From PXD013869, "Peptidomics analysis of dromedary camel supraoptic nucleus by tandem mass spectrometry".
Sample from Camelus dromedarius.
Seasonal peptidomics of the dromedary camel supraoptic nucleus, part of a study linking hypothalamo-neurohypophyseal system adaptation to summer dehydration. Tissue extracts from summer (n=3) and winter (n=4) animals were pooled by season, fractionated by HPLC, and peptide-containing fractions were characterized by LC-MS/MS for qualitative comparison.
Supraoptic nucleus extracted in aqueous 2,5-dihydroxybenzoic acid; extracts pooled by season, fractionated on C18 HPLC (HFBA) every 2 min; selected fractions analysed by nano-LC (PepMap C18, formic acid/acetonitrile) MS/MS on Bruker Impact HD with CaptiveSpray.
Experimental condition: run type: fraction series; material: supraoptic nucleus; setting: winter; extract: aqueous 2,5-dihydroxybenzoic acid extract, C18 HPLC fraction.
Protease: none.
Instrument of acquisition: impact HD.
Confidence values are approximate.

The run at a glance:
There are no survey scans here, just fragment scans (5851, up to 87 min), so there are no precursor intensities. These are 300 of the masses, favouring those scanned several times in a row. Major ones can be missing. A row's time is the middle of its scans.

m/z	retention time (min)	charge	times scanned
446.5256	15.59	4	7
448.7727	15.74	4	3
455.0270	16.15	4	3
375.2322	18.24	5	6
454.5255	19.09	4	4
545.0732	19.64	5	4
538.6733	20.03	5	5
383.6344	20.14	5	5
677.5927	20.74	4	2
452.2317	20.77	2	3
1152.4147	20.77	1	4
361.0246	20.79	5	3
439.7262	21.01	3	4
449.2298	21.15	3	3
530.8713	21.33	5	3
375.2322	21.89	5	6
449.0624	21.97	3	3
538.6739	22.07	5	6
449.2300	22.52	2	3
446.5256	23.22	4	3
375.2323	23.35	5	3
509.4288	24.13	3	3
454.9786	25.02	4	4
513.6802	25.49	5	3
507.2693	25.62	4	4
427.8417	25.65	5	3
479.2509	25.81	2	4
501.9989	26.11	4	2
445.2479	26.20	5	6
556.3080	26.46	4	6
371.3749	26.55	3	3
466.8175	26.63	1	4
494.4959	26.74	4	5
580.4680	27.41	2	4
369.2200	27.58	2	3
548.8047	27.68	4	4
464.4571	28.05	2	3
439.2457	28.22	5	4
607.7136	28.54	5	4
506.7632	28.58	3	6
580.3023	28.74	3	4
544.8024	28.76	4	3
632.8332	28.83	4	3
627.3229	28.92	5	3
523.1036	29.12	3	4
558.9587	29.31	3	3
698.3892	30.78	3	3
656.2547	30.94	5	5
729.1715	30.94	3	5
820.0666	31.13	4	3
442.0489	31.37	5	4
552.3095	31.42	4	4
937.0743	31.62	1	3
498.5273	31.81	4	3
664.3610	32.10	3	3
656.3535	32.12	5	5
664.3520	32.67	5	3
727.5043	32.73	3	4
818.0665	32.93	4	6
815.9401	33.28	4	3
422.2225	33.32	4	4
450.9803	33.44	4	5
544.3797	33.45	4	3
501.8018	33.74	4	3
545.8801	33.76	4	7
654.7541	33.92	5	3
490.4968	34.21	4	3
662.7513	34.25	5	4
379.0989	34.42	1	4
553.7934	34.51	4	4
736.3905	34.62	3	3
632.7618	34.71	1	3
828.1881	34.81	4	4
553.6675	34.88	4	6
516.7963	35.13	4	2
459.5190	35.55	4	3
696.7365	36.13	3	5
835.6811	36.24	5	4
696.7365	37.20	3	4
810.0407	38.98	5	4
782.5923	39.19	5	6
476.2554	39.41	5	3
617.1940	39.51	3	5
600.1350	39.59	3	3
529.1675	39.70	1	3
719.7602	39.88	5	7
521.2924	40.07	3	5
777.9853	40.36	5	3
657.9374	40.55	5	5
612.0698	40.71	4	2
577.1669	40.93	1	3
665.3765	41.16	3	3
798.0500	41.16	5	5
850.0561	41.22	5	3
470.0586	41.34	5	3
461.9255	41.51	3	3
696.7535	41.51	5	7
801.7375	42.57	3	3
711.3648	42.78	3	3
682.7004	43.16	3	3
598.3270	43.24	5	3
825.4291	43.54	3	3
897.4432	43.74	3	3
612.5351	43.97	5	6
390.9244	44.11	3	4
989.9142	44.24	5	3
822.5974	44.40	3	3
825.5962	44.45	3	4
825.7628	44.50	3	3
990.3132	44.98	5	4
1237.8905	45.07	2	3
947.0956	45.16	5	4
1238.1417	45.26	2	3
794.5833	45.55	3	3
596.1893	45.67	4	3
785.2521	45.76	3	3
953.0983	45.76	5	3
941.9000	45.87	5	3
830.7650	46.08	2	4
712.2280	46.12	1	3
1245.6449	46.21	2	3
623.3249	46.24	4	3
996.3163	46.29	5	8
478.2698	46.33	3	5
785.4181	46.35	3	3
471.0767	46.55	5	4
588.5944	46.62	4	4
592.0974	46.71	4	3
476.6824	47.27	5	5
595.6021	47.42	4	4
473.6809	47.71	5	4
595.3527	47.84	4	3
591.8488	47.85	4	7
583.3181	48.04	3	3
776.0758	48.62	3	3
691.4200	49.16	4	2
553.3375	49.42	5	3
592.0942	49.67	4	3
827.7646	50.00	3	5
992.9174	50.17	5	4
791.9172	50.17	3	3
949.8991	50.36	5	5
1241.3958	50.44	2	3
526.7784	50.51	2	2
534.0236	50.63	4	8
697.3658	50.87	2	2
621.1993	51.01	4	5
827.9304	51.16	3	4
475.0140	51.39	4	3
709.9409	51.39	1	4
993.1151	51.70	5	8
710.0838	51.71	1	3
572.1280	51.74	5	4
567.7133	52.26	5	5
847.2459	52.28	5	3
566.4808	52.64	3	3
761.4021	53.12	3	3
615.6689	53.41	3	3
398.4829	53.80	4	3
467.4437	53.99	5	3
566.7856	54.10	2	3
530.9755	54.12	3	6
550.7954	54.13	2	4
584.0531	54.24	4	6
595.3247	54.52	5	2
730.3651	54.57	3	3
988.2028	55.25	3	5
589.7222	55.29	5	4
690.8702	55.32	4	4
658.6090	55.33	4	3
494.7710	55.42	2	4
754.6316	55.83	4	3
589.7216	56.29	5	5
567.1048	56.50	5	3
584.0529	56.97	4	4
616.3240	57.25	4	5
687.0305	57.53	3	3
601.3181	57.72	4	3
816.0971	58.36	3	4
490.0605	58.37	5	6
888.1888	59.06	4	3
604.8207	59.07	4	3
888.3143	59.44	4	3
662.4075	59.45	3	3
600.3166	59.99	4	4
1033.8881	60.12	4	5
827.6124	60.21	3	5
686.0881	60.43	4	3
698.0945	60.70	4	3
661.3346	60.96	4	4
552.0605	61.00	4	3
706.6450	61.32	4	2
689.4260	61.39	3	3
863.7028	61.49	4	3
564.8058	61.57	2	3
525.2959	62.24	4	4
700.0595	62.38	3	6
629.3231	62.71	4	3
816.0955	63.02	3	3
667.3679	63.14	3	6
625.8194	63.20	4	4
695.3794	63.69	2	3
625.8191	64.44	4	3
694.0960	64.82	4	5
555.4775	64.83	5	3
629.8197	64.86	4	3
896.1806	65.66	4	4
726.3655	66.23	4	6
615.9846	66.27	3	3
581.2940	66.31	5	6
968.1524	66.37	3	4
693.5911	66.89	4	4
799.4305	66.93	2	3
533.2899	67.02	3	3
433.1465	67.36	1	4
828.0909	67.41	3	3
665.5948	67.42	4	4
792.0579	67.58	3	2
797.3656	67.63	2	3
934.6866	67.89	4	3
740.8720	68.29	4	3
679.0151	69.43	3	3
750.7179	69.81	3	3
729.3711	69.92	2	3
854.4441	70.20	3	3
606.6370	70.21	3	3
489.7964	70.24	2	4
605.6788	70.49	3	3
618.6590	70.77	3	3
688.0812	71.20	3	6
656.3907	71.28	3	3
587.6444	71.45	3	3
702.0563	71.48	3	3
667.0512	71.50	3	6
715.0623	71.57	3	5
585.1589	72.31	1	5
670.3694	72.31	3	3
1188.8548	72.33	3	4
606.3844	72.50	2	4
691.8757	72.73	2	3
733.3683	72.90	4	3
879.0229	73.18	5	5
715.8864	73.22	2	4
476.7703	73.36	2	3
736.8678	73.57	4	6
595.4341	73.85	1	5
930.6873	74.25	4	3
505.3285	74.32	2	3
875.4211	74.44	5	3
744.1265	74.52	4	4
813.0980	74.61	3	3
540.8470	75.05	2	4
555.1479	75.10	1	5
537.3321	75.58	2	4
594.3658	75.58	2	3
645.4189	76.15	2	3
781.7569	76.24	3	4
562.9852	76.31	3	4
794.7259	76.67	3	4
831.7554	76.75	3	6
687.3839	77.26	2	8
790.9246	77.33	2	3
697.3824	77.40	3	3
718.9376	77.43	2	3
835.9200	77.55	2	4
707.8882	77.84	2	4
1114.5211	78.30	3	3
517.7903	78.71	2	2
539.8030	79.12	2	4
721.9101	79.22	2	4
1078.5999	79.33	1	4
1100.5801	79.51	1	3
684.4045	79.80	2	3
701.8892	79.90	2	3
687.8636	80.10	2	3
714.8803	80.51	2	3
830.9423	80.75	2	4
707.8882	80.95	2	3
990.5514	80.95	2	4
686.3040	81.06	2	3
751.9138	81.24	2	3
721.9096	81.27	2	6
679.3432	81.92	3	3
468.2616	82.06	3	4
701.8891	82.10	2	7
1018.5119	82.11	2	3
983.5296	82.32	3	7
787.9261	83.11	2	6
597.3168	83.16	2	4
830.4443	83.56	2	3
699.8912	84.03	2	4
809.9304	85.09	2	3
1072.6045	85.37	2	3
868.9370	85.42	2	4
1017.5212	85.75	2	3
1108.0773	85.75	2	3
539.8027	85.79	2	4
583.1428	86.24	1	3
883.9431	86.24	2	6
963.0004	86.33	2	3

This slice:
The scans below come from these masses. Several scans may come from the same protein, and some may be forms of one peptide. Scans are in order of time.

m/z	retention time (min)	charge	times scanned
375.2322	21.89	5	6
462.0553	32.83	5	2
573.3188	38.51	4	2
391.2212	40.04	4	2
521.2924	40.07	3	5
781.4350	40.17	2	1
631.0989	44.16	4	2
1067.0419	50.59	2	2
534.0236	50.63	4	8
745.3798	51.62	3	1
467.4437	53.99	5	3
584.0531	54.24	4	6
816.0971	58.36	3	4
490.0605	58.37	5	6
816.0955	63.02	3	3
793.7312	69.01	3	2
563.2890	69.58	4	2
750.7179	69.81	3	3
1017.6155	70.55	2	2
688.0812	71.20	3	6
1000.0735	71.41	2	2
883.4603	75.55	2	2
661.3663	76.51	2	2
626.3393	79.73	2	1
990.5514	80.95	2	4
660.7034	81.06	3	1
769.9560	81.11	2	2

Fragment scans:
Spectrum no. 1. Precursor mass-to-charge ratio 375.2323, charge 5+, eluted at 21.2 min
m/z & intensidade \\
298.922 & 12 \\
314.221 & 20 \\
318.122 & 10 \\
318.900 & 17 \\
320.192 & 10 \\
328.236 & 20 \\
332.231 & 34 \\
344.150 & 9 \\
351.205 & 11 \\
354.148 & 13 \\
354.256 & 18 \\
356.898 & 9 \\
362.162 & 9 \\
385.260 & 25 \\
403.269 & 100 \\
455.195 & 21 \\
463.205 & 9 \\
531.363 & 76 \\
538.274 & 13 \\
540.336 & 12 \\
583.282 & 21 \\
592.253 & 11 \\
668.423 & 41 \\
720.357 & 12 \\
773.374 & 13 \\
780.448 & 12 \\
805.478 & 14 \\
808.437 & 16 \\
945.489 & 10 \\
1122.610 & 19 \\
Peaks accounted for: y3 +KGK = 332.231, y4 +A = 403.269, y5 +K = 531.363, y6 +H = 668.423, y7 +H = 805.478, y10 +TES = 1122.610, y3-H2O = 314.221, y4-H2O = 385.260, internal KAK = 328.236, internal SHH-H2O = 344.150, internal SHH = 362.162
Top candidate: AVLLPKKTESHHKAKGK
ID confidence: 90%

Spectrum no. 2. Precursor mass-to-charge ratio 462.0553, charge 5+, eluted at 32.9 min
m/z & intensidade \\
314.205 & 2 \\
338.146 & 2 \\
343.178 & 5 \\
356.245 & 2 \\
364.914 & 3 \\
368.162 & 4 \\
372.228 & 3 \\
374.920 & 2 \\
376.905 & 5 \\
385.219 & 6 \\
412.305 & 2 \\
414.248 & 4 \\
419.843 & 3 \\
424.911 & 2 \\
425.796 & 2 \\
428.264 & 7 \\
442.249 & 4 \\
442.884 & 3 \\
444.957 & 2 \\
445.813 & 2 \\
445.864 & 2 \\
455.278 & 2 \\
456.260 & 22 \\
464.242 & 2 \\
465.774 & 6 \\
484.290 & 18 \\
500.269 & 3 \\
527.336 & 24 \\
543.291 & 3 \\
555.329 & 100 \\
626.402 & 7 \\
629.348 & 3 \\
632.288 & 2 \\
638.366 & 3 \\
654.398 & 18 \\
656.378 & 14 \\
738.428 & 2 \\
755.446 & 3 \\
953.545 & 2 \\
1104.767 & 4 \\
Peaks accounted for: b4 = 484.290, b5 +A = 555.329, b6 +V = 654.398, b7 +T = 755.446, b7-NH3 = 738.428, a6 = 626.402, internal EHA = 338.146, internal IRD = 385.219, internal IRDA = 456.260
Top candidate: VIRDAVTYTEHAKRKTVTAM[+15.9949]
ID confidence: 55%

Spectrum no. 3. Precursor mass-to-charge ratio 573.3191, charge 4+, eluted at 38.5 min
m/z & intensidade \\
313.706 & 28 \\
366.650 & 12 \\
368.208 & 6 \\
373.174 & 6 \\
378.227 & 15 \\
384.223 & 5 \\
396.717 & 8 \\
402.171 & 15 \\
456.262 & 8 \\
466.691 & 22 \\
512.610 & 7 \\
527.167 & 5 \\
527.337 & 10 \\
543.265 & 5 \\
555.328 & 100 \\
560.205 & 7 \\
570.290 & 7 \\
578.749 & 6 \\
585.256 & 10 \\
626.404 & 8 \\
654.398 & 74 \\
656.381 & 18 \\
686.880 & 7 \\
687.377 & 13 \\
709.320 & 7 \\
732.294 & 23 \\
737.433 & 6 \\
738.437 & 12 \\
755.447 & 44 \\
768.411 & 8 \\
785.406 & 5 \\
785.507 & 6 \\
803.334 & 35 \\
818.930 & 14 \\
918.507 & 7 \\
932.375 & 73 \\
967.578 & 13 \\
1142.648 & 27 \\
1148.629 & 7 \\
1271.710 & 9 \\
Peaks accounted for: y10 = 1142.648, y11 +E = 1271.710, y12^2+ +T = 686.880, y13^2+ +Y = 768.411, y13^3+ = 512.610, y14^2+ +T = 818.930, b5 = 555.328, b6 +V = 654.398, b7 +T = 755.447, b7^2+ = 378.227, b8 +Y = 918.507, b7-H2O = 737.433, a5 = 527.337, a6 = 626.404, internal IRDA = 456.262
Top candidate: VIRDAVTYTEHAKRKTVTAM
ID confidence: 90%

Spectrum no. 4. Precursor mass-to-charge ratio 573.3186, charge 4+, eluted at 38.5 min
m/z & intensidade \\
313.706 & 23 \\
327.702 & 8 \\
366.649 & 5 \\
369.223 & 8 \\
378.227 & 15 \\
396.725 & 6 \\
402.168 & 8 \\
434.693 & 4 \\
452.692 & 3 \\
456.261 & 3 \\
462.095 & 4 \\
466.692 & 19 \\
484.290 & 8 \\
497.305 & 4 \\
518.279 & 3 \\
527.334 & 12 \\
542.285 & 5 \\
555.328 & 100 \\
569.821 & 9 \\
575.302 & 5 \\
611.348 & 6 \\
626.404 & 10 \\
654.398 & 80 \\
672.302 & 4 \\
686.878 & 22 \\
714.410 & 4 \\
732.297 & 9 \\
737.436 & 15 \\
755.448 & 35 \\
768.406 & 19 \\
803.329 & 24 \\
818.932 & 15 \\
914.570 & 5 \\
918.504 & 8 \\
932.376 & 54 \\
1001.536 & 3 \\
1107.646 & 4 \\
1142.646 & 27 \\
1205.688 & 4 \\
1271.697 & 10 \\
Same precursor as scan 3 and at about the same time. Shared peaks include scan 3's b7, b7^2+, b8, y10, y11, y12^2+, y13^2+ and y14^2+.
Peaks accounted for: y10 = 1142.646, y11 +E = 1271.697, y12^2+ +T = 686.878, y13^2+ +Y = 768.406, y14^2+ +T = 818.932, b4 = 484.290, b5 +A = 555.328, b6 +V = 654.398, b6^2+ = 327.702, b7 +T = 755.448, b7^2+ = 378.227, b8 +Y = 918.504, b19^3+ = 714.410, b7-H2O = 737.436, b7-H2O^2+ = 369.223, b9-H2O = 1001.536, a5 = 527.334, a6 = 626.404, internal IRDA = 456.261
Top candidate: VIRDAVTYTEHAKRKTVTAM
ID confidence: 90%

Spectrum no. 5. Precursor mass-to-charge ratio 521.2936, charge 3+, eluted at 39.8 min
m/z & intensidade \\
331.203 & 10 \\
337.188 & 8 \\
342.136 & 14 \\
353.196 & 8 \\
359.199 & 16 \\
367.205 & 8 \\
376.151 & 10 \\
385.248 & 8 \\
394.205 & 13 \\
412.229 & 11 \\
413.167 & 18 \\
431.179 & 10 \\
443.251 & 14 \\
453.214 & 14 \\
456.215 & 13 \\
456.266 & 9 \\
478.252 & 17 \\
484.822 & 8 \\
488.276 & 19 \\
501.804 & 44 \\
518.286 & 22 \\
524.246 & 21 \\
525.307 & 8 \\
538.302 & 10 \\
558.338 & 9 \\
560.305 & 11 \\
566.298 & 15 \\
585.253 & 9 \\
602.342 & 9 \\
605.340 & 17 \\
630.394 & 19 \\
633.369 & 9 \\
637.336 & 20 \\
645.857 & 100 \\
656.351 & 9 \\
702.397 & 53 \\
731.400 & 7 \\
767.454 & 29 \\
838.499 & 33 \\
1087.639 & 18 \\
Peaks accounted for: y5 = 630.394, y6 +H = 767.454, y7 +A = 838.499, y8^2+ +H = 488.276, y10^2+ +DL = 602.342, y11^2+ +S = 645.857, y12^2+ +L = 702.397, b4 = 359.199, y11-NH3^2+ = 637.336, b5-H2O = 456.215, a4 = 331.203, internal SDLH = 453.214
Top candidate: SALSDLHAHKLRVD
ID confidence: 90%

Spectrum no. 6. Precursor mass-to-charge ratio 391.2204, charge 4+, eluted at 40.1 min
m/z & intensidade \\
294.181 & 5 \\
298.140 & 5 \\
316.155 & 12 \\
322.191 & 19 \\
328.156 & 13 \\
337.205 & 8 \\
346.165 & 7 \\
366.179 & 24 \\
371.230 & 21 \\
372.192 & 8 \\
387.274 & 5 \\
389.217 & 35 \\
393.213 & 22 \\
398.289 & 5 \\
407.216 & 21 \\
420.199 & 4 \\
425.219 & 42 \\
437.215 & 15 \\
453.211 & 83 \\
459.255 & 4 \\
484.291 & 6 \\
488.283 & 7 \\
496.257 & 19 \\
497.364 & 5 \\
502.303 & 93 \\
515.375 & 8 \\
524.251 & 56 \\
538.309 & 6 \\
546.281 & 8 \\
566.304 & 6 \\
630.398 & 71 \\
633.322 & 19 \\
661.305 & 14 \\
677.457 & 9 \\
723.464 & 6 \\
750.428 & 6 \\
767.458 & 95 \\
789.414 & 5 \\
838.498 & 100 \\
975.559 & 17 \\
The same neutral mass as scan 5, at another charge and at about the same time. Shared peaks include scan 5's y5, y6, y7 and y8^2+.
Peaks accounted for: y3 +RVD = 389.217, y4 +L = 502.303, y5 +K = 630.398, y6 +H = 767.458, y7 +A = 838.498, y8 +H = 975.559, y8^2+ = 488.283, y3-NH3 = 372.192, y4-H2O = 484.291, y6-NH3 = 750.428, internal LSD-H2O = 298.140, internal LSD = 316.155, internal LHA = 322.191, internal HAH = 346.165, internal DLH = 366.179, internal KLR = 398.289, internal DLHA = 437.215, internal SDLH = 453.211, internal KLRV = 497.364
Top candidate: SALSDLHAHKLRVD
ID confidence: 90%

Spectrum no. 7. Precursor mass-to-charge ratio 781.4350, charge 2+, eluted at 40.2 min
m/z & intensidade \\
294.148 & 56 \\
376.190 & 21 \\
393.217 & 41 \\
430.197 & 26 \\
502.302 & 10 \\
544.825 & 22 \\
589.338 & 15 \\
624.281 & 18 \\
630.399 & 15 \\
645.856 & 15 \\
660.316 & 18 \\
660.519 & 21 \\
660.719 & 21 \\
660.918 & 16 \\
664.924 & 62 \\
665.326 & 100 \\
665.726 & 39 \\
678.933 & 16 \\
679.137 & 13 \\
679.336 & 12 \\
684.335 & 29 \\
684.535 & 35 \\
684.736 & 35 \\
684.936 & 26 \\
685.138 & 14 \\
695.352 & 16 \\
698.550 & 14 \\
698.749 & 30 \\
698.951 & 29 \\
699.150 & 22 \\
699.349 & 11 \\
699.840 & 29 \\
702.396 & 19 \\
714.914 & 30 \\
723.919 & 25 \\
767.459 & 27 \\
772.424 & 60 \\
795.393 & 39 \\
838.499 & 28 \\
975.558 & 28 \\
The same neutral mass as scan 6, at another charge and at about the same time. Shared peaks include that scan's y4, y5, y6, y7 and y8.
Peaks accounted for: y4 = 502.302, y5 +K = 630.399, y6 +H = 767.459, y7 +A = 838.499, y8 +H = 975.558, y9^2+ +L = 544.825, y11^2+ +SD = 645.856, y12^2+ +L = 702.396, b13^2+ = 714.914, prec-H2O^2+ = 772.424
Top candidate: SALSDLHAHKLRVD
ID confidence: 99%

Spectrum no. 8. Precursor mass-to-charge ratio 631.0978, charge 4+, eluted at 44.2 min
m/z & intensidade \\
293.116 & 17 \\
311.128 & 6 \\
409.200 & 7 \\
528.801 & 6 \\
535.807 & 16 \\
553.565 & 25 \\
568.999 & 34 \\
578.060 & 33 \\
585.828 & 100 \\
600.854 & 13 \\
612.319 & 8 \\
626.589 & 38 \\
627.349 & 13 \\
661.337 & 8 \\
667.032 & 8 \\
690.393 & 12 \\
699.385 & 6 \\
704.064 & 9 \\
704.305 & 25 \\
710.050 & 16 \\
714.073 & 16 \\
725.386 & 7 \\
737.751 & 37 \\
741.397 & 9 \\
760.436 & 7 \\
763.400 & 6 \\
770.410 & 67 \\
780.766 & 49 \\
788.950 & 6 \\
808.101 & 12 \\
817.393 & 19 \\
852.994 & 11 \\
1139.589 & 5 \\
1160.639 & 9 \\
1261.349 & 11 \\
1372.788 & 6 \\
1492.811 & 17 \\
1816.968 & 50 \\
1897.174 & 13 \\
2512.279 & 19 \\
Peaks accounted for: y2 +EY = 311.128, y7 = 704.305, y8 +I = 817.393, y8^2+ = 409.200, y13^2+ = 661.337, y14^2+ +K = 725.386, y21^3+ = 741.397, y22^3+ +S = 770.410, y22^4+ = 578.060, y23^3+ +L = 808.101, b11^2+ = 600.854, b13 +TA = 1372.788, b14^2+ +F = 760.436, b15^2+ +G = 788.950, b16^2+ +K = 852.994, b16^3+ = 568.999, b20^3+ = 690.393, b21^3+ +A = 714.073, b22^3+ +A = 737.751, b23^3+ +E = 780.766, y2-H2O = 293.116, prec-H2O^4+ = 626.589
Top candidate: VLSSKDKTNVKTAFGKIGGHAAEY
ID confidence: 99%

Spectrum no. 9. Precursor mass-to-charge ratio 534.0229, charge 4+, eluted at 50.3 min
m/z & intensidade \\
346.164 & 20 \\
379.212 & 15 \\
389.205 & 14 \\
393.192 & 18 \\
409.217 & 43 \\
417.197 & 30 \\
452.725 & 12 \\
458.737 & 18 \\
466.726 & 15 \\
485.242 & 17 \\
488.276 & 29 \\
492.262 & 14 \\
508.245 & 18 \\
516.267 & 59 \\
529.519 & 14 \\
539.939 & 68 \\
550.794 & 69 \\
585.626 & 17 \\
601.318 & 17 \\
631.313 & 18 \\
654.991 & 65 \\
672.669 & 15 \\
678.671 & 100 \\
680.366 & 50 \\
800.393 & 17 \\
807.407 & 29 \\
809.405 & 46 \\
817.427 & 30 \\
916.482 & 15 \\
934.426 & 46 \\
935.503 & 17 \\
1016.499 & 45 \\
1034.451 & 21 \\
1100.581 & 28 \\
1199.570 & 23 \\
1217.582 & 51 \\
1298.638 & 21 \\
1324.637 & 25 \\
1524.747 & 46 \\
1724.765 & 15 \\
Peaks accounted for: y6 = 680.366, y7 +H = 817.427, y7^2+ = 409.217, y10 +PSV = 1100.581, y10^2+ = 550.794, y11^2+ +T = 601.318, y15^2+ = 809.405, y15^3+ = 539.939, y16^3+ +H = 585.626, y17^3+ +H = 631.313, y18^3+ +A = 654.991, y19^3+ +A = 678.671, b4 = 379.212, b5 +H = 516.267, b8^2+ +PGD = 393.192, b9^2+ +F = 466.726, b12 +TPS = 1217.582, b14^3+ +VH = 485.242, b15 +A = 1524.747, y7-NH3 = 800.393, b10-H2O^2+ = 508.245, b12-H2O = 1199.570, b13-H2O = 1298.638, a5 = 488.276, prec-H2O^4+ = 529.519, internal AHH = 346.164, internal PSVHA = 492.262
Top candidate: VAAHHPGDFTPSVHASLDKF
ID confidence: 99%

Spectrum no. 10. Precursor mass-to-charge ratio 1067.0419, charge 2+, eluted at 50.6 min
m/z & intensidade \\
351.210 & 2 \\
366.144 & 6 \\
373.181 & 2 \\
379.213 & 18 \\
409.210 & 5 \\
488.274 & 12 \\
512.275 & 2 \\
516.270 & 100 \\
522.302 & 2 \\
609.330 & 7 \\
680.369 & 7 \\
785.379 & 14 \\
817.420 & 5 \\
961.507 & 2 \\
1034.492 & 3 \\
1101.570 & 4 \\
Same neutral mass as scan 9, in a different charge state and at about the same time. Shared peaks include scan 9's b4, b5, y6 and y7.
Peaks accounted for: y3 +DKF = 409.210, y4 +L = 522.302, y5 +S = 609.330, y6 +A = 680.369, y7 +H = 817.420, b4 = 379.213, b5 +H = 516.270, b8 +PGD = 785.379, a5 = 488.274
Top candidate: VAAHHPGDFTPSVHASLDKF
ID confidence: 90%

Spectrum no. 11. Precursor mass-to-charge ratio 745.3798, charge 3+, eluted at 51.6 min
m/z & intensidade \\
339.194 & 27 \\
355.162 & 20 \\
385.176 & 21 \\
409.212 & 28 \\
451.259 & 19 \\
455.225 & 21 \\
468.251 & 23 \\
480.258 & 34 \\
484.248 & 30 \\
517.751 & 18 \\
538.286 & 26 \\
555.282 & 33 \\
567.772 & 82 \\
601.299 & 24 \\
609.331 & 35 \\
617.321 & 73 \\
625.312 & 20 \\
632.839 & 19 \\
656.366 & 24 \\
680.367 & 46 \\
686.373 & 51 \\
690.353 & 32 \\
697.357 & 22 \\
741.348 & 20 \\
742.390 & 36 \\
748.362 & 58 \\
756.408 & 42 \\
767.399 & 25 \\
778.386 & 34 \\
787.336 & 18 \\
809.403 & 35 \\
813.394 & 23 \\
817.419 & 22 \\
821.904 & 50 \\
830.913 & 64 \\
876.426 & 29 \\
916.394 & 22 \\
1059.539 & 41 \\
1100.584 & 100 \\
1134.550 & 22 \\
Compared with scan 10, this peptide measures about 101.05 Da heavier. The peaks in common include scan 10's y3, y5, y6 and y7. Shifted by that mass: that scan's b4 to 480.258 (b5 here), b5 to 617.321 (b6 here).
Peaks accounted for: y3 +DKF = 409.212, y5 +SL = 609.331, y6 +A = 680.367, y7 +H = 817.419, y10 +PSV = 1100.584, y15^2+ = 809.403, b5 = 480.258, b6 +H = 617.321, b11 = 1134.550, b11^2+ = 567.772, b16^2+ = 813.394
Top candidate: TVAAHHPGDFTPSVHASLDKF
ID confidence: 90%

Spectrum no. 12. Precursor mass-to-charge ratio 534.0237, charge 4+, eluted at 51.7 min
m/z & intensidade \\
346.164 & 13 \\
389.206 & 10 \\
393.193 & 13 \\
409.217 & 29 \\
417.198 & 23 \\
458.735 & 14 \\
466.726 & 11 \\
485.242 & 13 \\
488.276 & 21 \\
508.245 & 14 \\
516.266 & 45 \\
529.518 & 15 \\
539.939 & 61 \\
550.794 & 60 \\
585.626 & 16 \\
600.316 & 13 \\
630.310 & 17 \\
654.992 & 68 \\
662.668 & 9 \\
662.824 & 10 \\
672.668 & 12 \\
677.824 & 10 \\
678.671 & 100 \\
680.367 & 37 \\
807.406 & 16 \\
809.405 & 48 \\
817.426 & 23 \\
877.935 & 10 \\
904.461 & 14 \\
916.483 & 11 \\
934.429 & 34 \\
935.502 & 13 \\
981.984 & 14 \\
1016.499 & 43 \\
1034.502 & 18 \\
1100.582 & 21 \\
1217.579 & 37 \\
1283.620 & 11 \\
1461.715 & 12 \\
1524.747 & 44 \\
Same precursor as scan 9. The peaks in common include that scan's y7^2+, y10, y10^2+, y15^2+, y15^3+, y16^3+, y18^3+ and y19^3+.
Peaks accounted for: y6 = 680.367, y7 +H = 817.426, y7^2+ = 409.217, y10 +PSV = 1100.582, y10^2+ = 550.794, y15^2+ = 809.405, y15^3+ = 539.939, y16^2+ +H = 877.935, y16^3+ = 585.626, y18^2+ +AH = 981.984, y18^3+ = 654.992, y19^3+ +A = 678.671, b8^2+ = 393.193, b9^2+ +F = 466.726, b12 +TPS = 1217.579, b14^3+ +VH = 485.242, b15 +A = 1524.747, b10-H2O^2+ = 508.245, prec-H2O^4+ = 529.518, internal AHH = 346.164
Top candidate: VAAHHPGDFTPSVHASLDKF
ID confidence: 99%

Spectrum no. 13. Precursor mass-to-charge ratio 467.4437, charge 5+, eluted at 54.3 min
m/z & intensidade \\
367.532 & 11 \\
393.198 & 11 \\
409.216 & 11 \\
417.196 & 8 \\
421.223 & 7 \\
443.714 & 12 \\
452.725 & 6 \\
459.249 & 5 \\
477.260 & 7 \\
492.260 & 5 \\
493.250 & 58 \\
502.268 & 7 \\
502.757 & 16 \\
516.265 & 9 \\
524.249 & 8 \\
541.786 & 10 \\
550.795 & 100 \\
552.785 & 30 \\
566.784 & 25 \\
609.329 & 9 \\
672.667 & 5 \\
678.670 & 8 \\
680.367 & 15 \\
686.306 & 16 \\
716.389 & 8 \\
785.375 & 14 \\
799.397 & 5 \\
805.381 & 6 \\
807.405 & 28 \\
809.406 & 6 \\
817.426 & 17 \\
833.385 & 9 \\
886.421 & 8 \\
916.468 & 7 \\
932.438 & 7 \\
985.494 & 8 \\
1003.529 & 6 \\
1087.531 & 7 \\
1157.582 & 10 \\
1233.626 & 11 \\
Relative to scan 11, this peptide measures about 99.06 Da heavier. Recurring here: scan 11's y3, y5, y6, y7 and y15^2+. Moved by the same mass: scan 11's b6 to 716.389 (b7 here).
Peaks accounted for: y3 +DKF = 409.216, y5 +SL = 609.329, y6 +A = 680.367, y7 +H = 817.426, y9 +SV = 1003.529, y9^2+ = 502.268, y10^2+ +P = 550.795, y10^3+ = 367.532, y15^2+ = 809.406, y19^3+ = 678.670, b7 = 716.389, b10 +PGD = 985.494, b10^2+ = 493.250, b11^2+ +F = 566.784, y10-H2O^2+ = 541.786, internal PSVH = 421.223, internal PSVHA = 492.260
Top candidate: VTVAAHHPGDFTPSVHASLDKF
ID confidence: 90%

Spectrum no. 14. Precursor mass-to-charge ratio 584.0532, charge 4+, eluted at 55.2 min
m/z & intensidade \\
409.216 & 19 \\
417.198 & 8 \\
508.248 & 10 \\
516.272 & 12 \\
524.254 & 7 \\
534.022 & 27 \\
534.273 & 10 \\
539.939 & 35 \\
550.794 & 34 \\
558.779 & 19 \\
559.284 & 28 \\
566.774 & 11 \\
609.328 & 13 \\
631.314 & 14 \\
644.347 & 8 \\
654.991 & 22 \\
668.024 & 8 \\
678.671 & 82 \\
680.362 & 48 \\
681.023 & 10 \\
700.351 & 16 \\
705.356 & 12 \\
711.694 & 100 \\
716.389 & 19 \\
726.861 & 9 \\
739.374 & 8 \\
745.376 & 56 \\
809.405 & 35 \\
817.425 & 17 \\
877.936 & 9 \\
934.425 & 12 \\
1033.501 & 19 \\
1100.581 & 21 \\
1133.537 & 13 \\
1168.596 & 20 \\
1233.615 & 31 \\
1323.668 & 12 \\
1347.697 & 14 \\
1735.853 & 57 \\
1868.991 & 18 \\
Same neutral mass as scan 13, at another charge. Shared peaks include that scan's b7, y5, y6, y7, y10^2+, y15^2+ and y19^3+.
Peaks accounted for: y5 = 609.328, y6 +A = 680.362, y7 +H = 817.425, y10 +PSV = 1100.581, y10^2+ = 550.794, y15^2+ = 809.405, y15^3+ = 539.939, y16^2+ +H = 877.936, y17^3+ +H = 631.314, y18^3+ +A = 654.991, y19^3+ +A = 678.671, y20^3+ +V = 711.694, y20^4+ = 534.022, y21^3+ +T = 745.376, y21^4+ = 559.284, b7 = 716.389, b12 = 1233.615, b14-H2O^2+ = 700.351, y20^4+ 13C = 534.273
Top candidate: VTVAAHHPGDFTPSVHASLDKF
ID confidence: 99%

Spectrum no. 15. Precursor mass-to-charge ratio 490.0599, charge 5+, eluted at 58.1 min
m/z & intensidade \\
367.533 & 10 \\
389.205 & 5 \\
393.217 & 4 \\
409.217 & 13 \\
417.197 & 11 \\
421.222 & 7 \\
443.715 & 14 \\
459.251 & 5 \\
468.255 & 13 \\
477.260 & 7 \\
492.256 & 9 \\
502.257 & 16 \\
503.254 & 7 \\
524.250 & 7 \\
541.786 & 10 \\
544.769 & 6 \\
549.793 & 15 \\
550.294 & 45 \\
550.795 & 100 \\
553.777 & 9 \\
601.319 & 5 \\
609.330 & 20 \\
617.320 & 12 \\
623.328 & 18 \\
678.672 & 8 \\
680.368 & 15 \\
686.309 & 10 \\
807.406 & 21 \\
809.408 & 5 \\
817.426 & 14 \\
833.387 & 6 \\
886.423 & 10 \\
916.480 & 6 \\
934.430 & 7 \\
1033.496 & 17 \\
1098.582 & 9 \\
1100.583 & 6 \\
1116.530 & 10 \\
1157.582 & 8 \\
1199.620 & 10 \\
Compared with scan 14, the neutral mass is about 113.08 Da heavier. The peaks in common include scan 14's y5, y6, y7, y10, y10^2+, y15^2+ and y19^3+.
Peaks accounted for: y5 = 609.330, y6 +A = 680.368, y7 +H = 817.426, y7^2+ = 409.217, y10 +PSV = 1100.583, y10^2+ = 550.795, y10^3+ = 367.533, y11^2+ +T = 601.319, y15^2+ = 809.408, y19^3+ = 678.672, b11 = 1098.582, b11^2+ = 549.793, b12^2+ +F = 623.328, y10-H2O^2+ = 541.786, internal PSVH = 421.222
Top candidate: LVTVAAHHPGDFTPSVHASLDKF
ID confidence: 90%

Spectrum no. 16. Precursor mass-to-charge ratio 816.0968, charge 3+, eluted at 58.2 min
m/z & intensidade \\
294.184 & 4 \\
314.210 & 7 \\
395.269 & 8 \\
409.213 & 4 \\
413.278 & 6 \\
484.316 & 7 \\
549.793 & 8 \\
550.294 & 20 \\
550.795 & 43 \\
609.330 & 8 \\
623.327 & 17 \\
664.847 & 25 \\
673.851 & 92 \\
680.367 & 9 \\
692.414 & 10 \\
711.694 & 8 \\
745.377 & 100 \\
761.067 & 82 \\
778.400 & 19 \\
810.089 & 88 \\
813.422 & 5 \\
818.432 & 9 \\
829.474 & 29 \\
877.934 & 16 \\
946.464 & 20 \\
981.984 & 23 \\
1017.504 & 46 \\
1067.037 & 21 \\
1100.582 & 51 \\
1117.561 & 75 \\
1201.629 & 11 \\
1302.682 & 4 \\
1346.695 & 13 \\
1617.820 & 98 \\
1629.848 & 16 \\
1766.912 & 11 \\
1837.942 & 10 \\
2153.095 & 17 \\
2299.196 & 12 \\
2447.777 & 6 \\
Same neutral mass as scan 15, in a different charge state and at about the same time. Shared peaks include that scan's b11^2+, b12^2+, y5, y6, y10 and y10^2+.
Peaks accounted for: y2 +KF = 294.184, y3 +D = 409.213, y5 +SL = 609.330, y6 +A = 680.367, y10 = 1100.582, y10^2+ = 550.795, y11 +T = 1201.629, y16^2+ = 877.934, y17^2+ +H = 946.464, y18^2+ +A = 981.984, y19^2+ +A = 1017.504, y20^2+ +V = 1067.037, y20^3+ = 711.694, y21^2+ +T = 1117.561, y21^3+ = 745.377, y22^3+ +V = 778.400, b3 +LVT = 314.210, b4 +V = 413.278, b5 +A = 484.316, b7 +AH = 692.414, b8 +H = 829.474, b11^2+ +PGD = 549.793, b12^2+ +F = 623.327, b13 +T = 1346.695, b13^2+ = 673.851, b16 +PSV = 1629.848, b17 +H = 1766.912, b18 +A = 1837.942, b21 +SLD = 2153.095, b4-H2O = 395.269, b13-H2O^2+ = 664.847, prec-H2O^3+ = 810.089
Top candidate: LVTVAAHHPGDFTPSVHASLDKF
ID confidence: 99%

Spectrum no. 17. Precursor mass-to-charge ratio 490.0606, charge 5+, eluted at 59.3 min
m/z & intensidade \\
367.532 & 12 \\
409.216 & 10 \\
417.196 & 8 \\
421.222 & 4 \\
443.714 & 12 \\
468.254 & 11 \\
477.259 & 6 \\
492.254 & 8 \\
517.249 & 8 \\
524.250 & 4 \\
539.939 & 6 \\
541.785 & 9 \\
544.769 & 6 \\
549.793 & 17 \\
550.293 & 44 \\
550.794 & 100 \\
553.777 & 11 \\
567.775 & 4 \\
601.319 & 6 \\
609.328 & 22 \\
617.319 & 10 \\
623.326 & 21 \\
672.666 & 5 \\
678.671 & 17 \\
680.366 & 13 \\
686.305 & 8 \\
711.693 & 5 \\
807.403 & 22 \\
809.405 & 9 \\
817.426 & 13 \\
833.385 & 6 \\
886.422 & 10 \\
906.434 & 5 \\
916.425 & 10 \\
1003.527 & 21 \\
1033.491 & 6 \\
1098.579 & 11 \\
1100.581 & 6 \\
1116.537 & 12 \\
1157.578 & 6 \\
The same neutral mass as scan 16, at another charge. Recurring here: that scan's b11^2+, b12^2+, y5, y6, y10, y10^2+ and y20^3+.
Peaks accounted for: y5 = 609.328, y6 +A = 680.366, y7 +H = 817.426, y9 +SV = 1003.527, y10 +P = 1100.581, y10^2+ = 550.794, y10^3+ = 367.532, y11^2+ +T = 601.319, y15^2+ = 809.405, y15^3+ = 539.939, y19^3+ = 678.671, y20^3+ +V = 711.693, b11 = 1098.579, b11^2+ = 549.793, b12^2+ +F = 623.326, y10-H2O^2+ = 541.785, internal PSVH = 421.222
Top candidate: LVTVAAHHPGDFTPSVHASLDKF
ID confidence: 99%

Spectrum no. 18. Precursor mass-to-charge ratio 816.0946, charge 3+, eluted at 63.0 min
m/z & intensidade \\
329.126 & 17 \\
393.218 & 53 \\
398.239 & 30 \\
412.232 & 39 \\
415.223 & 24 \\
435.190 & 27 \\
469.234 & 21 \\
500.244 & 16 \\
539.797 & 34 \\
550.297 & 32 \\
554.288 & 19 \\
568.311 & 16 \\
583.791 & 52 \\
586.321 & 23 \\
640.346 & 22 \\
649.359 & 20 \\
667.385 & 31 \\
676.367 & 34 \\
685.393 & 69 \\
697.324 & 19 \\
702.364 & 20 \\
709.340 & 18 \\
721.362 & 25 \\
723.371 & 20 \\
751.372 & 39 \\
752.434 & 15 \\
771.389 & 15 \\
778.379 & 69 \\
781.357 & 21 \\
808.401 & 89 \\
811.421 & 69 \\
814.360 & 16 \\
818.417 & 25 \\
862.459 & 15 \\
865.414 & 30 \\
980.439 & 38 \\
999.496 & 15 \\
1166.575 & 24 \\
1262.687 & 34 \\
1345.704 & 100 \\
Peaks accounted for: y13-H2O^2+ = 723.371
Top candidate: LVTVAAHHPGDFTPSVHASLDKF
ID confidence: 60%

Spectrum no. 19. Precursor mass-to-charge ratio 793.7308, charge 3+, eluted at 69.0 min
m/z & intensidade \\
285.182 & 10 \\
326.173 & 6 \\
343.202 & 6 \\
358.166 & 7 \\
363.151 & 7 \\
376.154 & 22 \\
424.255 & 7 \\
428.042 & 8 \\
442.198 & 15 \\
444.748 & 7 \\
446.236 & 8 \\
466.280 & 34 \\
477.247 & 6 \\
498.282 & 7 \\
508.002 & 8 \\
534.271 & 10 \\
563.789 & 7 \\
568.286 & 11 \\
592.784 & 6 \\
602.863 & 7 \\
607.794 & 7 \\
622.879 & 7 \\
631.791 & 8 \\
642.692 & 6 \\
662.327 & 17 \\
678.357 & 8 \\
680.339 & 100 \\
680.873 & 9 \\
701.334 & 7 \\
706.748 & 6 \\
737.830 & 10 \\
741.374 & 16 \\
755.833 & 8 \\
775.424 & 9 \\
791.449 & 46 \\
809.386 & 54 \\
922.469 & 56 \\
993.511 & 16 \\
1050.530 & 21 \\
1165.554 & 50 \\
Peaks accounted for: y6 = 680.339, y7 +E = 809.386, y8 +L = 922.469, y9 +A = 993.511, y10 +G = 1050.530, b4 = 466.280, b6 +PD = 678.357, b7 +L = 791.449, b8^2+ +P = 444.748, y6-H2O = 662.327, y13-NH3^2+ = 737.830, internal LPD = 326.173, internal PYD = 376.154, internal LEPH = 477.247
Top candidate: KHSLPDLPYDYGALEPHINAE
ID confidence: 90%

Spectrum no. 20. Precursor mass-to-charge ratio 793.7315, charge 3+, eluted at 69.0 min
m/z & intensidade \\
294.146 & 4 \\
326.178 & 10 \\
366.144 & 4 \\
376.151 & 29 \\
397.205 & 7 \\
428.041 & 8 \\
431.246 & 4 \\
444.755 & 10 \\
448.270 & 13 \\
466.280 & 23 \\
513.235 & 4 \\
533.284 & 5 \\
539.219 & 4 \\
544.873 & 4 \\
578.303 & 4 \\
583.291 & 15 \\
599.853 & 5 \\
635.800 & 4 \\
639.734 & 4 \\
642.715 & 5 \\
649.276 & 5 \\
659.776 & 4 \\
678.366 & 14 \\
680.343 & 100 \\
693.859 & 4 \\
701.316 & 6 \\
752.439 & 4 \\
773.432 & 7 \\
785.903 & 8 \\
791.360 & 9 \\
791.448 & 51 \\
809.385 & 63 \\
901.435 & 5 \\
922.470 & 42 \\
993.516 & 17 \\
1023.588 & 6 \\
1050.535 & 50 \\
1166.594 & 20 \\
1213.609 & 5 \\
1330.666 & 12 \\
Same precursor as scan 19 and at about the same time. Recurring here: that scan's b6, b7, b8^2+, y6, y7, y8, y9 and y10.
Peaks accounted for: y5 = 583.291, y6 +P = 680.343, y7 +E = 809.385, y8 +L = 922.470, y9 +A = 993.516, y10 +G = 1050.535, y11 +Y = 1213.609, b4 = 466.280, b6 +PD = 678.366, b7 +L = 791.448, b8^2+ +P = 444.755, b10 +YD = 1166.594, b14^2+ = 785.903, b4-H2O = 448.270, b7-H2O = 773.432, internal PYD = 376.151, internal PYDY = 539.219, internal PDLPYD = 701.316
Top candidate: KHSLPDLPYDYGALEPHINAE
ID confidence: 99%

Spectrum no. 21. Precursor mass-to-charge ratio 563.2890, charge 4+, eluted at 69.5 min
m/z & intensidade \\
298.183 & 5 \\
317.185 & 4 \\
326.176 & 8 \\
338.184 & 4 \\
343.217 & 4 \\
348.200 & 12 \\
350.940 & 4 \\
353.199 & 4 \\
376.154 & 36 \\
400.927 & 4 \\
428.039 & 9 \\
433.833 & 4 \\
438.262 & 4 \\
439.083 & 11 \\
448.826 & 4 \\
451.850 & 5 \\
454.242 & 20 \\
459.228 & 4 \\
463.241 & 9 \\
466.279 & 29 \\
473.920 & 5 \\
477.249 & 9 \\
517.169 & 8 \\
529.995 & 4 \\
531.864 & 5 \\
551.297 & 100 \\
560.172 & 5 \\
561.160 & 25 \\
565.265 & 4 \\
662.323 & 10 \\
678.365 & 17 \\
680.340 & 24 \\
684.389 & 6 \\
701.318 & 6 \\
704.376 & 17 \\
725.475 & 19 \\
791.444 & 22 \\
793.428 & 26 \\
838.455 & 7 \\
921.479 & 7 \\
Relative to scan 19, this peptide measures about 129.04 Da lighter. The peaks in common include scan 19's b4, b6 and b7. Shifted by that mass: scan 19's y6 to 551.297 (y5 here), y7 to 680.340 (y6 here), y8 to 793.428 (y7 here), y10 to 921.479 (y9 here).
Peaks accounted for: y3 +INA = 317.185, y4 +H = 454.242, y5 +P = 551.297, y6 +E = 680.340, y7 +L = 793.428, y9 +GA = 921.479, b3 +KHS = 353.199, b4 +L = 466.279, b6 +PD = 678.365, b7 +L = 791.444, y6-H2O = 662.323, internal HSL = 338.184, internal PYD = 376.154, internal LEPH = 477.249, internal PDLPYD = 701.318
Top candidate: KHSLPDLPYDYGALEPHINA
ID confidence: 99%

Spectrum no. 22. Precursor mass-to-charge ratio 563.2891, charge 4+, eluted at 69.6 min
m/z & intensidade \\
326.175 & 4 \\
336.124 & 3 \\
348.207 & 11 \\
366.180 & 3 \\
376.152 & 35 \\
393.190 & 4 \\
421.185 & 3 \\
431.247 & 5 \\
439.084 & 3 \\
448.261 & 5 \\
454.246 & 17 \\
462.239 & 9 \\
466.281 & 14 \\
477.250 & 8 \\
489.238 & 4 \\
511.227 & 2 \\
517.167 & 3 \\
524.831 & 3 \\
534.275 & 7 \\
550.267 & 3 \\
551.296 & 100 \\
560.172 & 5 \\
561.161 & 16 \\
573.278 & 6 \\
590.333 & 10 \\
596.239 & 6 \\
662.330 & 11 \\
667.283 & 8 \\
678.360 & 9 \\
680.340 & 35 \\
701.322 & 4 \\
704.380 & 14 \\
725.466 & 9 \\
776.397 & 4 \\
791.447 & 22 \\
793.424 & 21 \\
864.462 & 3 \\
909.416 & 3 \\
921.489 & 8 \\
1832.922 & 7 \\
Same precursor as scan 21 and at about the same time. The peaks in common include scan 21's b4, b6, b7, y4, y5, y6, y7 and y9.
Peaks accounted for: y4 = 454.246, y5 +P = 551.296, y6 +E = 680.340, y7 +L = 793.424, y8 +A = 864.462, y9 +G = 921.489, b4 = 466.281, b6 +PD = 678.360, b7 +L = 791.447, y5-NH3 = 534.275, y6-H2O = 662.330, y7-NH3 = 776.397, internal LPD = 326.175, internal PHI = 348.207, internal PYD = 376.152, internal LEPH = 477.250, internal DLPY = 489.238, internal PYDYG = 596.239, internal PDLPYD = 701.322
Top candidate: KHSLPDLPYDYGALEPHINA
ID confidence: 90%

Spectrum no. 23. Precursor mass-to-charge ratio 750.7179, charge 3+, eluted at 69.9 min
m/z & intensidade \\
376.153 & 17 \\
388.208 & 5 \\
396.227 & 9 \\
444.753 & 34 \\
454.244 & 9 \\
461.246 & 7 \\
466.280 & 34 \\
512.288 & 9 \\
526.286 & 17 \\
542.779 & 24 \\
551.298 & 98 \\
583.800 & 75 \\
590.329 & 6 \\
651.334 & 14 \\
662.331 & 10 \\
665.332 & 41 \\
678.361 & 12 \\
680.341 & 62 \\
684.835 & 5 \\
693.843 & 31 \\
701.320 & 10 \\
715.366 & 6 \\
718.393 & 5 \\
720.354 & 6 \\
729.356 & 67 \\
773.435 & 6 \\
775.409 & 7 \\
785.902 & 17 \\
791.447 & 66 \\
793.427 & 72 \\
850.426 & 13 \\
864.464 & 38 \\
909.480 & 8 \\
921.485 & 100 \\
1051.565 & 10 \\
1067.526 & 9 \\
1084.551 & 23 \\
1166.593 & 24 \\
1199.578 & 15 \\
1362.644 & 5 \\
Same neutral mass as scan 22, in a different charge state and at about the same time. Shared peaks include that scan's b6, b7, y4, y5, y6, y7, y8 and y9.
Peaks accounted for: y4 = 454.244, y5 +P = 551.298, y6 +E = 680.341, y7 +L = 793.427, y8 +A = 864.464, y9 +G = 921.485, y9^2+ = 461.246, y10 +Y = 1084.551, y10^2+ = 542.779, y11 +D = 1199.578, y12 +Y = 1362.644, b4 = 466.280, b6 +PD = 678.361, b7 +L = 791.447, b7^2+ = 396.227, b8^2+ +P = 444.753, b9 +Y = 1051.565, b9^2+ = 526.286, b10 +D = 1166.593, b10^2+ = 583.800, b11^2+ +Y = 665.332, b12^2+ +G = 693.843, b13^2+ +A = 729.356, b14^2+ +L = 785.902, b15^2+ +E = 850.426, y6-H2O = 662.331, y7-H2O = 775.409, y7-H2O^2+ = 388.208, y10-NH3 = 1067.526, b7-H2O = 773.435, b12-H2O^2+ = 684.835, b13-H2O^2+ = 720.354, internal PYD = 376.153, internal PDLPYD = 701.320
Top candidate: KHSLPDLPYDYGALEPHINA
ID confidence: 99%

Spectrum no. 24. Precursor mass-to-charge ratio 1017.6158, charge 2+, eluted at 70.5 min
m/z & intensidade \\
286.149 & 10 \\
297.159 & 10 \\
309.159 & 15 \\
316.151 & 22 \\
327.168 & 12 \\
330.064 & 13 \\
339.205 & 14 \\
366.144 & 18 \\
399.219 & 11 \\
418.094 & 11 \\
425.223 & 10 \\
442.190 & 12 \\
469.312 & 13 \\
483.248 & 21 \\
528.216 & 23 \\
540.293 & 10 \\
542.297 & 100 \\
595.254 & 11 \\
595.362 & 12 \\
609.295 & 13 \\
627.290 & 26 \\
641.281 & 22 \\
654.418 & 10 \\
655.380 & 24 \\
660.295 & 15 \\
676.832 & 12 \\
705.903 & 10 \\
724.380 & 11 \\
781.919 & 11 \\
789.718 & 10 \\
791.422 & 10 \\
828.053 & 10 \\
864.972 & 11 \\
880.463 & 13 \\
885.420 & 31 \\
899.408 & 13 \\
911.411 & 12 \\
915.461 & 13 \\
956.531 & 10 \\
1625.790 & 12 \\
Peaks accounted for: y5 = 542.297, y6 +L = 655.380, b4 = 469.312, b6 +GK = 654.418, b3-NH3 = 339.205
Top candidate: NKLLGKVTIAQGGVLPNIQA
ID confidence: 60%

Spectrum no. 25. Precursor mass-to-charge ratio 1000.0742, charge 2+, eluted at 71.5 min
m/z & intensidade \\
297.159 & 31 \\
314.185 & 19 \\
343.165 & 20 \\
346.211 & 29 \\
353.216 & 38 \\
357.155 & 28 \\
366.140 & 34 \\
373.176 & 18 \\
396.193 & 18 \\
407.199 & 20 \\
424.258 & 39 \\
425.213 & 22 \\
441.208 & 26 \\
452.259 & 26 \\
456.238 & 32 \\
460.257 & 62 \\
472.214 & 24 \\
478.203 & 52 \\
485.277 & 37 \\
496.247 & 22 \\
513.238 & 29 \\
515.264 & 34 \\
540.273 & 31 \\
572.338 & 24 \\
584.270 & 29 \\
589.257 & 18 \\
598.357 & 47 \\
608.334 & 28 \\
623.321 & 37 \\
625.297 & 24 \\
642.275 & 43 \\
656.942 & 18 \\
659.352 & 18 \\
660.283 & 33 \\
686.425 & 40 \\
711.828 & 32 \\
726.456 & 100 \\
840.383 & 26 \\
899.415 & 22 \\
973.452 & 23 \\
Peaks accounted for: y3 +AKQ = 346.211, y4 +N = 460.257, y6 +II = 686.425, b6 = 485.277, b7 +L = 598.357, b8 +K = 726.456, internal NAK = 314.185
Top candidate: LVGGASLKPEFVDIINAKQ
ID confidence: 90%

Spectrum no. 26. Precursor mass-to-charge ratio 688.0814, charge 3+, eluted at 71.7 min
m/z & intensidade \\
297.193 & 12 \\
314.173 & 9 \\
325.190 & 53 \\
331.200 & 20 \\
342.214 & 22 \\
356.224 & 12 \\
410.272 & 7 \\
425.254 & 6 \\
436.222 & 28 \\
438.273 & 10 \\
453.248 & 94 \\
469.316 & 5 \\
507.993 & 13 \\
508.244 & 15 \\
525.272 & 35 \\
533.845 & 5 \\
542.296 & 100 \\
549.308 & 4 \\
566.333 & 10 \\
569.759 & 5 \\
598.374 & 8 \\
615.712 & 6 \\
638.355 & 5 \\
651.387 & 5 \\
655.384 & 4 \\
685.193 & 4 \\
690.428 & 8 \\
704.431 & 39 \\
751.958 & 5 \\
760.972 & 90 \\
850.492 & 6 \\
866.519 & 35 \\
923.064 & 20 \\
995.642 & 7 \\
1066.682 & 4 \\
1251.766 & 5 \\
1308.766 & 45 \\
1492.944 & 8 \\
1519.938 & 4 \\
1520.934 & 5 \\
Peaks accounted for: y3 +IQA = 331.200, y5 +PN = 542.296, y6 +L = 655.384, b4 = 469.316, b9 = 995.642, b10 +A = 1066.682, b10^2+ = 533.845, b12 +QG = 1251.766, b14^2+ +GV = 704.431, b15 +L = 1520.934, b15^2+ = 760.972, b17^2+ +PN = 866.519, b18^2+ +I = 923.064, y3-NH3 = 314.173, y5-NH3 = 525.272, y6-NH3 = 638.355, b15-H2O^2+ = 751.958, a15 = 1492.944, internal LPN = 325.190, internal LPNI = 438.273, internal PNIQ = 453.248
Top candidate: NKLLGRVTIAQGGVLPNIQA
ID confidence: 99%

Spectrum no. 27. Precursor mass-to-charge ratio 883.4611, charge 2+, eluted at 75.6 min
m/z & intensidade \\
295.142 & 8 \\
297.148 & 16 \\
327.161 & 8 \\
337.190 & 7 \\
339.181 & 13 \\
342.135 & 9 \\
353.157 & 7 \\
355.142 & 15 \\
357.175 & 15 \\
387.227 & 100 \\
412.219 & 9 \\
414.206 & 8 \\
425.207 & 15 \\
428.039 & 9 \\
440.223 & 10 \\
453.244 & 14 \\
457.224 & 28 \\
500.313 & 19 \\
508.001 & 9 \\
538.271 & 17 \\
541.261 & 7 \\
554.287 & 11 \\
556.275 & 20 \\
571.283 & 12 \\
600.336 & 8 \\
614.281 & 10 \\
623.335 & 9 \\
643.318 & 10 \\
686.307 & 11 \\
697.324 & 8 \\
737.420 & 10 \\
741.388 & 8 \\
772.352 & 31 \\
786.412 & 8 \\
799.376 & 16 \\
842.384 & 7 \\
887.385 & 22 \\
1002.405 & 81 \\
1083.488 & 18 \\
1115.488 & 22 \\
Peaks accounted for: y4 = 387.227, y5 +L = 500.313, b6 = 600.336, b8 +AD = 786.412
Top candidate: DALTKAADHLDDLPSAL
ID confidence: 90%

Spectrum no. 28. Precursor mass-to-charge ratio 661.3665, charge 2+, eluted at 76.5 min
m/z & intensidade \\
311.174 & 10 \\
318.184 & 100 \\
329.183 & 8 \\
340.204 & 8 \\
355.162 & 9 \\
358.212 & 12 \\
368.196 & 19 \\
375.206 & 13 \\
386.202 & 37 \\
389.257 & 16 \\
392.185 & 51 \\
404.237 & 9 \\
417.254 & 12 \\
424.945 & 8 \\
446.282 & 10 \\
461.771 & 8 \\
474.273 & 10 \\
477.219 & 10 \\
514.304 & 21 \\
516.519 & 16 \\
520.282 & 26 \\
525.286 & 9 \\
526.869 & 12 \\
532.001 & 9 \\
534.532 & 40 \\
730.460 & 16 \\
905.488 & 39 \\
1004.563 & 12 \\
Peaks accounted for: y3 +PEF = 392.185, y4 +K = 520.282, y9 = 905.488, b3 +GFL = 318.184, b4 +V = 417.254, b5 +G = 474.273, b11^2+ = 514.304, a4 = 389.257, a5 = 446.282, internal GASL = 329.183
Top candidate: GFLVGGASLKPEF
ID confidence: 99%

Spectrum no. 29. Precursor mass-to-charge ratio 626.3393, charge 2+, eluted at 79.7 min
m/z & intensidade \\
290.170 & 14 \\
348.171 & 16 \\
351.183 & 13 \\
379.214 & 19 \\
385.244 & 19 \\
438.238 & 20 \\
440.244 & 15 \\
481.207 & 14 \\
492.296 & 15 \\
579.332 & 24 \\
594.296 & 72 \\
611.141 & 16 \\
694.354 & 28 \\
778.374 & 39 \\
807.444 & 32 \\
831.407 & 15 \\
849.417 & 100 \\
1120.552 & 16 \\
Peaks accounted for: y3 +SAL = 290.170, b4 = 481.207, b5 +L = 594.296, b7 +PS = 778.374, b8 +A = 849.417, b11 +LSA = 1120.552, y4-H2O = 385.244, b3-H2O = 348.171, b8-H2O = 831.407
Top candidate: HLDDLPSALSAL
ID confidence: 99%

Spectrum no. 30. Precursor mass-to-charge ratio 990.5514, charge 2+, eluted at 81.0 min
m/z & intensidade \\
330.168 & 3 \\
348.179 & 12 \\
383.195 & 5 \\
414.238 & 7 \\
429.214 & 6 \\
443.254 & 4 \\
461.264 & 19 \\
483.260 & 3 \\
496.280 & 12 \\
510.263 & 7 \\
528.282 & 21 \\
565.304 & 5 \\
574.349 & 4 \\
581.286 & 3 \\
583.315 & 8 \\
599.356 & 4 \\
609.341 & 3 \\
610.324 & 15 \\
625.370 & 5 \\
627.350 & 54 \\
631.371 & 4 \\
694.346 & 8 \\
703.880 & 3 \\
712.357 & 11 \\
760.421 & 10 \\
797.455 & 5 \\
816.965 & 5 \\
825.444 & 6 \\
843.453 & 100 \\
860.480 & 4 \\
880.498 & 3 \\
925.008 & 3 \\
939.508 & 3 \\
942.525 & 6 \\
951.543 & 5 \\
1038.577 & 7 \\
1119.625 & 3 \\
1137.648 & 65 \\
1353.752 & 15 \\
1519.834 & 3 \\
Peaks accounted for: y3 +SEL = 348.179, y4 +L = 461.264, y5 +L = 574.349, y6 +G = 631.371, y8 +PD = 843.453, y9 +V = 942.525, y13 = 1353.752, b4 = 414.238, b5 +N = 528.282, b6 +V = 627.350, b9 +PRA = 951.543, b10 +S = 1038.577, b11 +V = 1137.648, b14^2+ +PDG = 703.880, b15 +L = 1519.834, b15^2+ = 760.421, b16^2+ +L = 816.965, b17^2+ +S = 860.480, b18^2+ +E = 925.008, y3-H2O = 330.168, y4-H2O = 443.254, y8-H2O = 825.444, b6-H2O = 609.341, b6-NH3 = 610.324, a6 = 599.356, internal PDGL = 383.195, internal VNTN = 429.214, internal PDGLL = 496.280, internal PDGLLS = 583.315
Top candidate: VVNTNVPRASVPDGLLSEL
ID confidence: 99%

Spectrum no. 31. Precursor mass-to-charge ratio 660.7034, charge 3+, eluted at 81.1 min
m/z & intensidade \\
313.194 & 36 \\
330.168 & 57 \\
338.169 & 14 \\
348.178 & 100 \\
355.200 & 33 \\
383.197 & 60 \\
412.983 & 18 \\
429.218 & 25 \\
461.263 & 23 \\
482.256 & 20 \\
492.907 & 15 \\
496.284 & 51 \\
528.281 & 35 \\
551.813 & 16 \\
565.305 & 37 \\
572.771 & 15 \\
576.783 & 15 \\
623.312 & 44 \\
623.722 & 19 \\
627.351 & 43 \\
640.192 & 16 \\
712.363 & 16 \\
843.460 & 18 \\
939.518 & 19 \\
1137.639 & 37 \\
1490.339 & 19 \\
Same neutral mass as scan 30, at another charge and at about the same time. The peaks in common include that scan's b5, b6, b11, y3, y4 and y8.
Peaks accounted for: y3 +SEL = 348.178, y4 +L = 461.263, y8 = 843.460, b5 = 528.281, b6 +V = 627.351, b11 = 1137.639, y3-H2O = 330.168, internal ASVP = 355.200, internal PDGL = 383.197
Top candidate: VVNTNVPRASVPDGLLSEL
ID confidence: 90%

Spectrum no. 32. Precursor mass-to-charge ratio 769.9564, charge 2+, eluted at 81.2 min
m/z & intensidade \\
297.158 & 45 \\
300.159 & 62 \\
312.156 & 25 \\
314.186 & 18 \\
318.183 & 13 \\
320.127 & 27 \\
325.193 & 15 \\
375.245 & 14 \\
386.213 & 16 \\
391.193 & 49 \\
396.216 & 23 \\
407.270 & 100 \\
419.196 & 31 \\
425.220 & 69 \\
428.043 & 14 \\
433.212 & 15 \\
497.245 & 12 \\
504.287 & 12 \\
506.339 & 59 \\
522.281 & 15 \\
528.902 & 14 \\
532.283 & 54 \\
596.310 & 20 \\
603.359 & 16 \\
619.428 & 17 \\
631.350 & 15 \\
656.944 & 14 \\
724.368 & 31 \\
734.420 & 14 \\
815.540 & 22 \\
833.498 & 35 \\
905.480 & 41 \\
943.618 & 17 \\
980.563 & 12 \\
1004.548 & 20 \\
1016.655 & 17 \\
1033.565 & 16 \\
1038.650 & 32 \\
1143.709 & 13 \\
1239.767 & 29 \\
Peaks accounted for: y3 +FKL = 407.270, y4 +V = 506.339, y5 +L = 619.428, y7 +PV = 815.540, y8 +Q = 943.618, y11 +PQA = 1239.767, y13^2+ +EV = 734.420, b3 +AEV = 300.159, b6 +PQA = 596.310, b7 +Q = 724.368, b10 +PVL = 1033.565, internal PQA = 297.158, internal VPQ = 325.193, internal VFK = 375.245, internal PQAQ = 425.220
Top candidate: AEVPQAQPVLVFKL
ID confidence: 99%

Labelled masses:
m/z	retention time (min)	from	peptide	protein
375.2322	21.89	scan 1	AVLLPKKTESHHKAKGK	Histone H4 (A0A5N4CQI7)
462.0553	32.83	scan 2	VIRDAVTYTEHAKRKTVTAM[+15.9949] (uncertain)	Histone H4 (A0A5N4CQI7), if the peptide is right
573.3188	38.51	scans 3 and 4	VIRDAVTYTEHAKRKTVTAM	Histone H4 (A0A5N4CQI7)
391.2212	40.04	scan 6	SALSDLHAHKLRVD	HBA (or a close relative)
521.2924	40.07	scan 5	SALSDLHAHKLRVD	HBA (or a close relative)
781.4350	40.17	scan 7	SALSDLHAHKLRVD	HBA (or a close relative)
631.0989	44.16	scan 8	VLSSKDKTNVKTAFGKIGGHAAEY	HBA (or a close relative)
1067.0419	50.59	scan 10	VAAHHPGDFTPSVHASLDKF	HBA (or a close relative)
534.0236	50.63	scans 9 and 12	VAAHHPGDFTPSVHASLDKF	HBA (or a close relative)
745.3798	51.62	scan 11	TVAAHHPGDFTPSVHASLDKF	HBA (or a close relative)
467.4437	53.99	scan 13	VTVAAHHPGDFTPSVHASLDKF	HBA (or a close relative)
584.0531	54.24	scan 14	VTVAAHHPGDFTPSVHASLDKF	HBA (or a close relative)
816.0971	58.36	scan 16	LVTVAAHHPGDFTPSVHASLDKF	HBA (or a close relative)
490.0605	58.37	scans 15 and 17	LVTVAAHHPGDFTPSVHASLDKF	HBA (or a close relative)
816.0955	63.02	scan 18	LVTVAAHHPGDFTPSVHASLDKF (uncertain)	HBA (or a close relative), if the peptide is right
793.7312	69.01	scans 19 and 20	KHSLPDLPYDYGALEPHINAE	MnSOD
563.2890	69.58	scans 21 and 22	KHSLPDLPYDYGALEPHINA	MnSOD
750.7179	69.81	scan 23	KHSLPDLPYDYGALEPHINA	MnSOD
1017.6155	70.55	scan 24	NKLLGKVTIAQGGVLPNIQA (uncertain)	Histone H4 (A0A5N4CQI7), if the peptide is right
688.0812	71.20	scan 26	NKLLGRVTIAQGGVLPNIQA	a variant or close relative of Histone H4 (A0A5N4CQI7)
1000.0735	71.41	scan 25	LVGGASLKPEFVDIINAKQ	Triosephosphate isomerase (A0A5N4C6L9)
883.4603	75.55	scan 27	DALTKAADHLDDLPSAL	HBA (or a close relative)
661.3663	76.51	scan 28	GFLVGGASLKPEF	Triosephosphate isomerase (A0A5N4C6L9)
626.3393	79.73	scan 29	HLDDLPSALSAL	HBA (or a close relative)
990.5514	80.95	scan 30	VVNTNVPRASVPDGLLSEL	Macrophage migration inhibitory factor (A0A5N4C8Q5)
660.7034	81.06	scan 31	VVNTNVPRASVPDGLLSEL	Macrophage migration inhibitory factor (A0A5N4C8Q5)
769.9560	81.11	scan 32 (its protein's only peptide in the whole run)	AEVPQAQPVLVFKL	aspartate transaminase (A0A5N4DI83) (rests on one peptide)

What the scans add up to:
- Scans 1, 3, 4 and 26: 3 peptides of Histone H4 (Cadr_000022263, A0A5N4CQI7) or of its close relatives. Scans 2 and 24 may belong here too.
- Scans 5, 6, 7, 8, 9, 10, 11, 12, 13, 14, 15, 16, 17, 27 and 29: 8 peptides of Hemoglobin subunit alpha (HBA, P63106). These scans cover residues 1-24, 64-94 and 106-128 of its 141 residues. Scan 18 may belong here too.
- Scans 19, 20, 21, 22 and 23: 2 peptides of Superoxide dismutase (MnSOD, A0A0E3Z5I3). These scans cover residues 25-45 of its 222 residues.
- Scans 25 and 28: 2 peptides of Triosephosphate isomerase (Cadr_000029358, A0A5N4C6L9). These scans cover residues 266-286 of its 286 residues.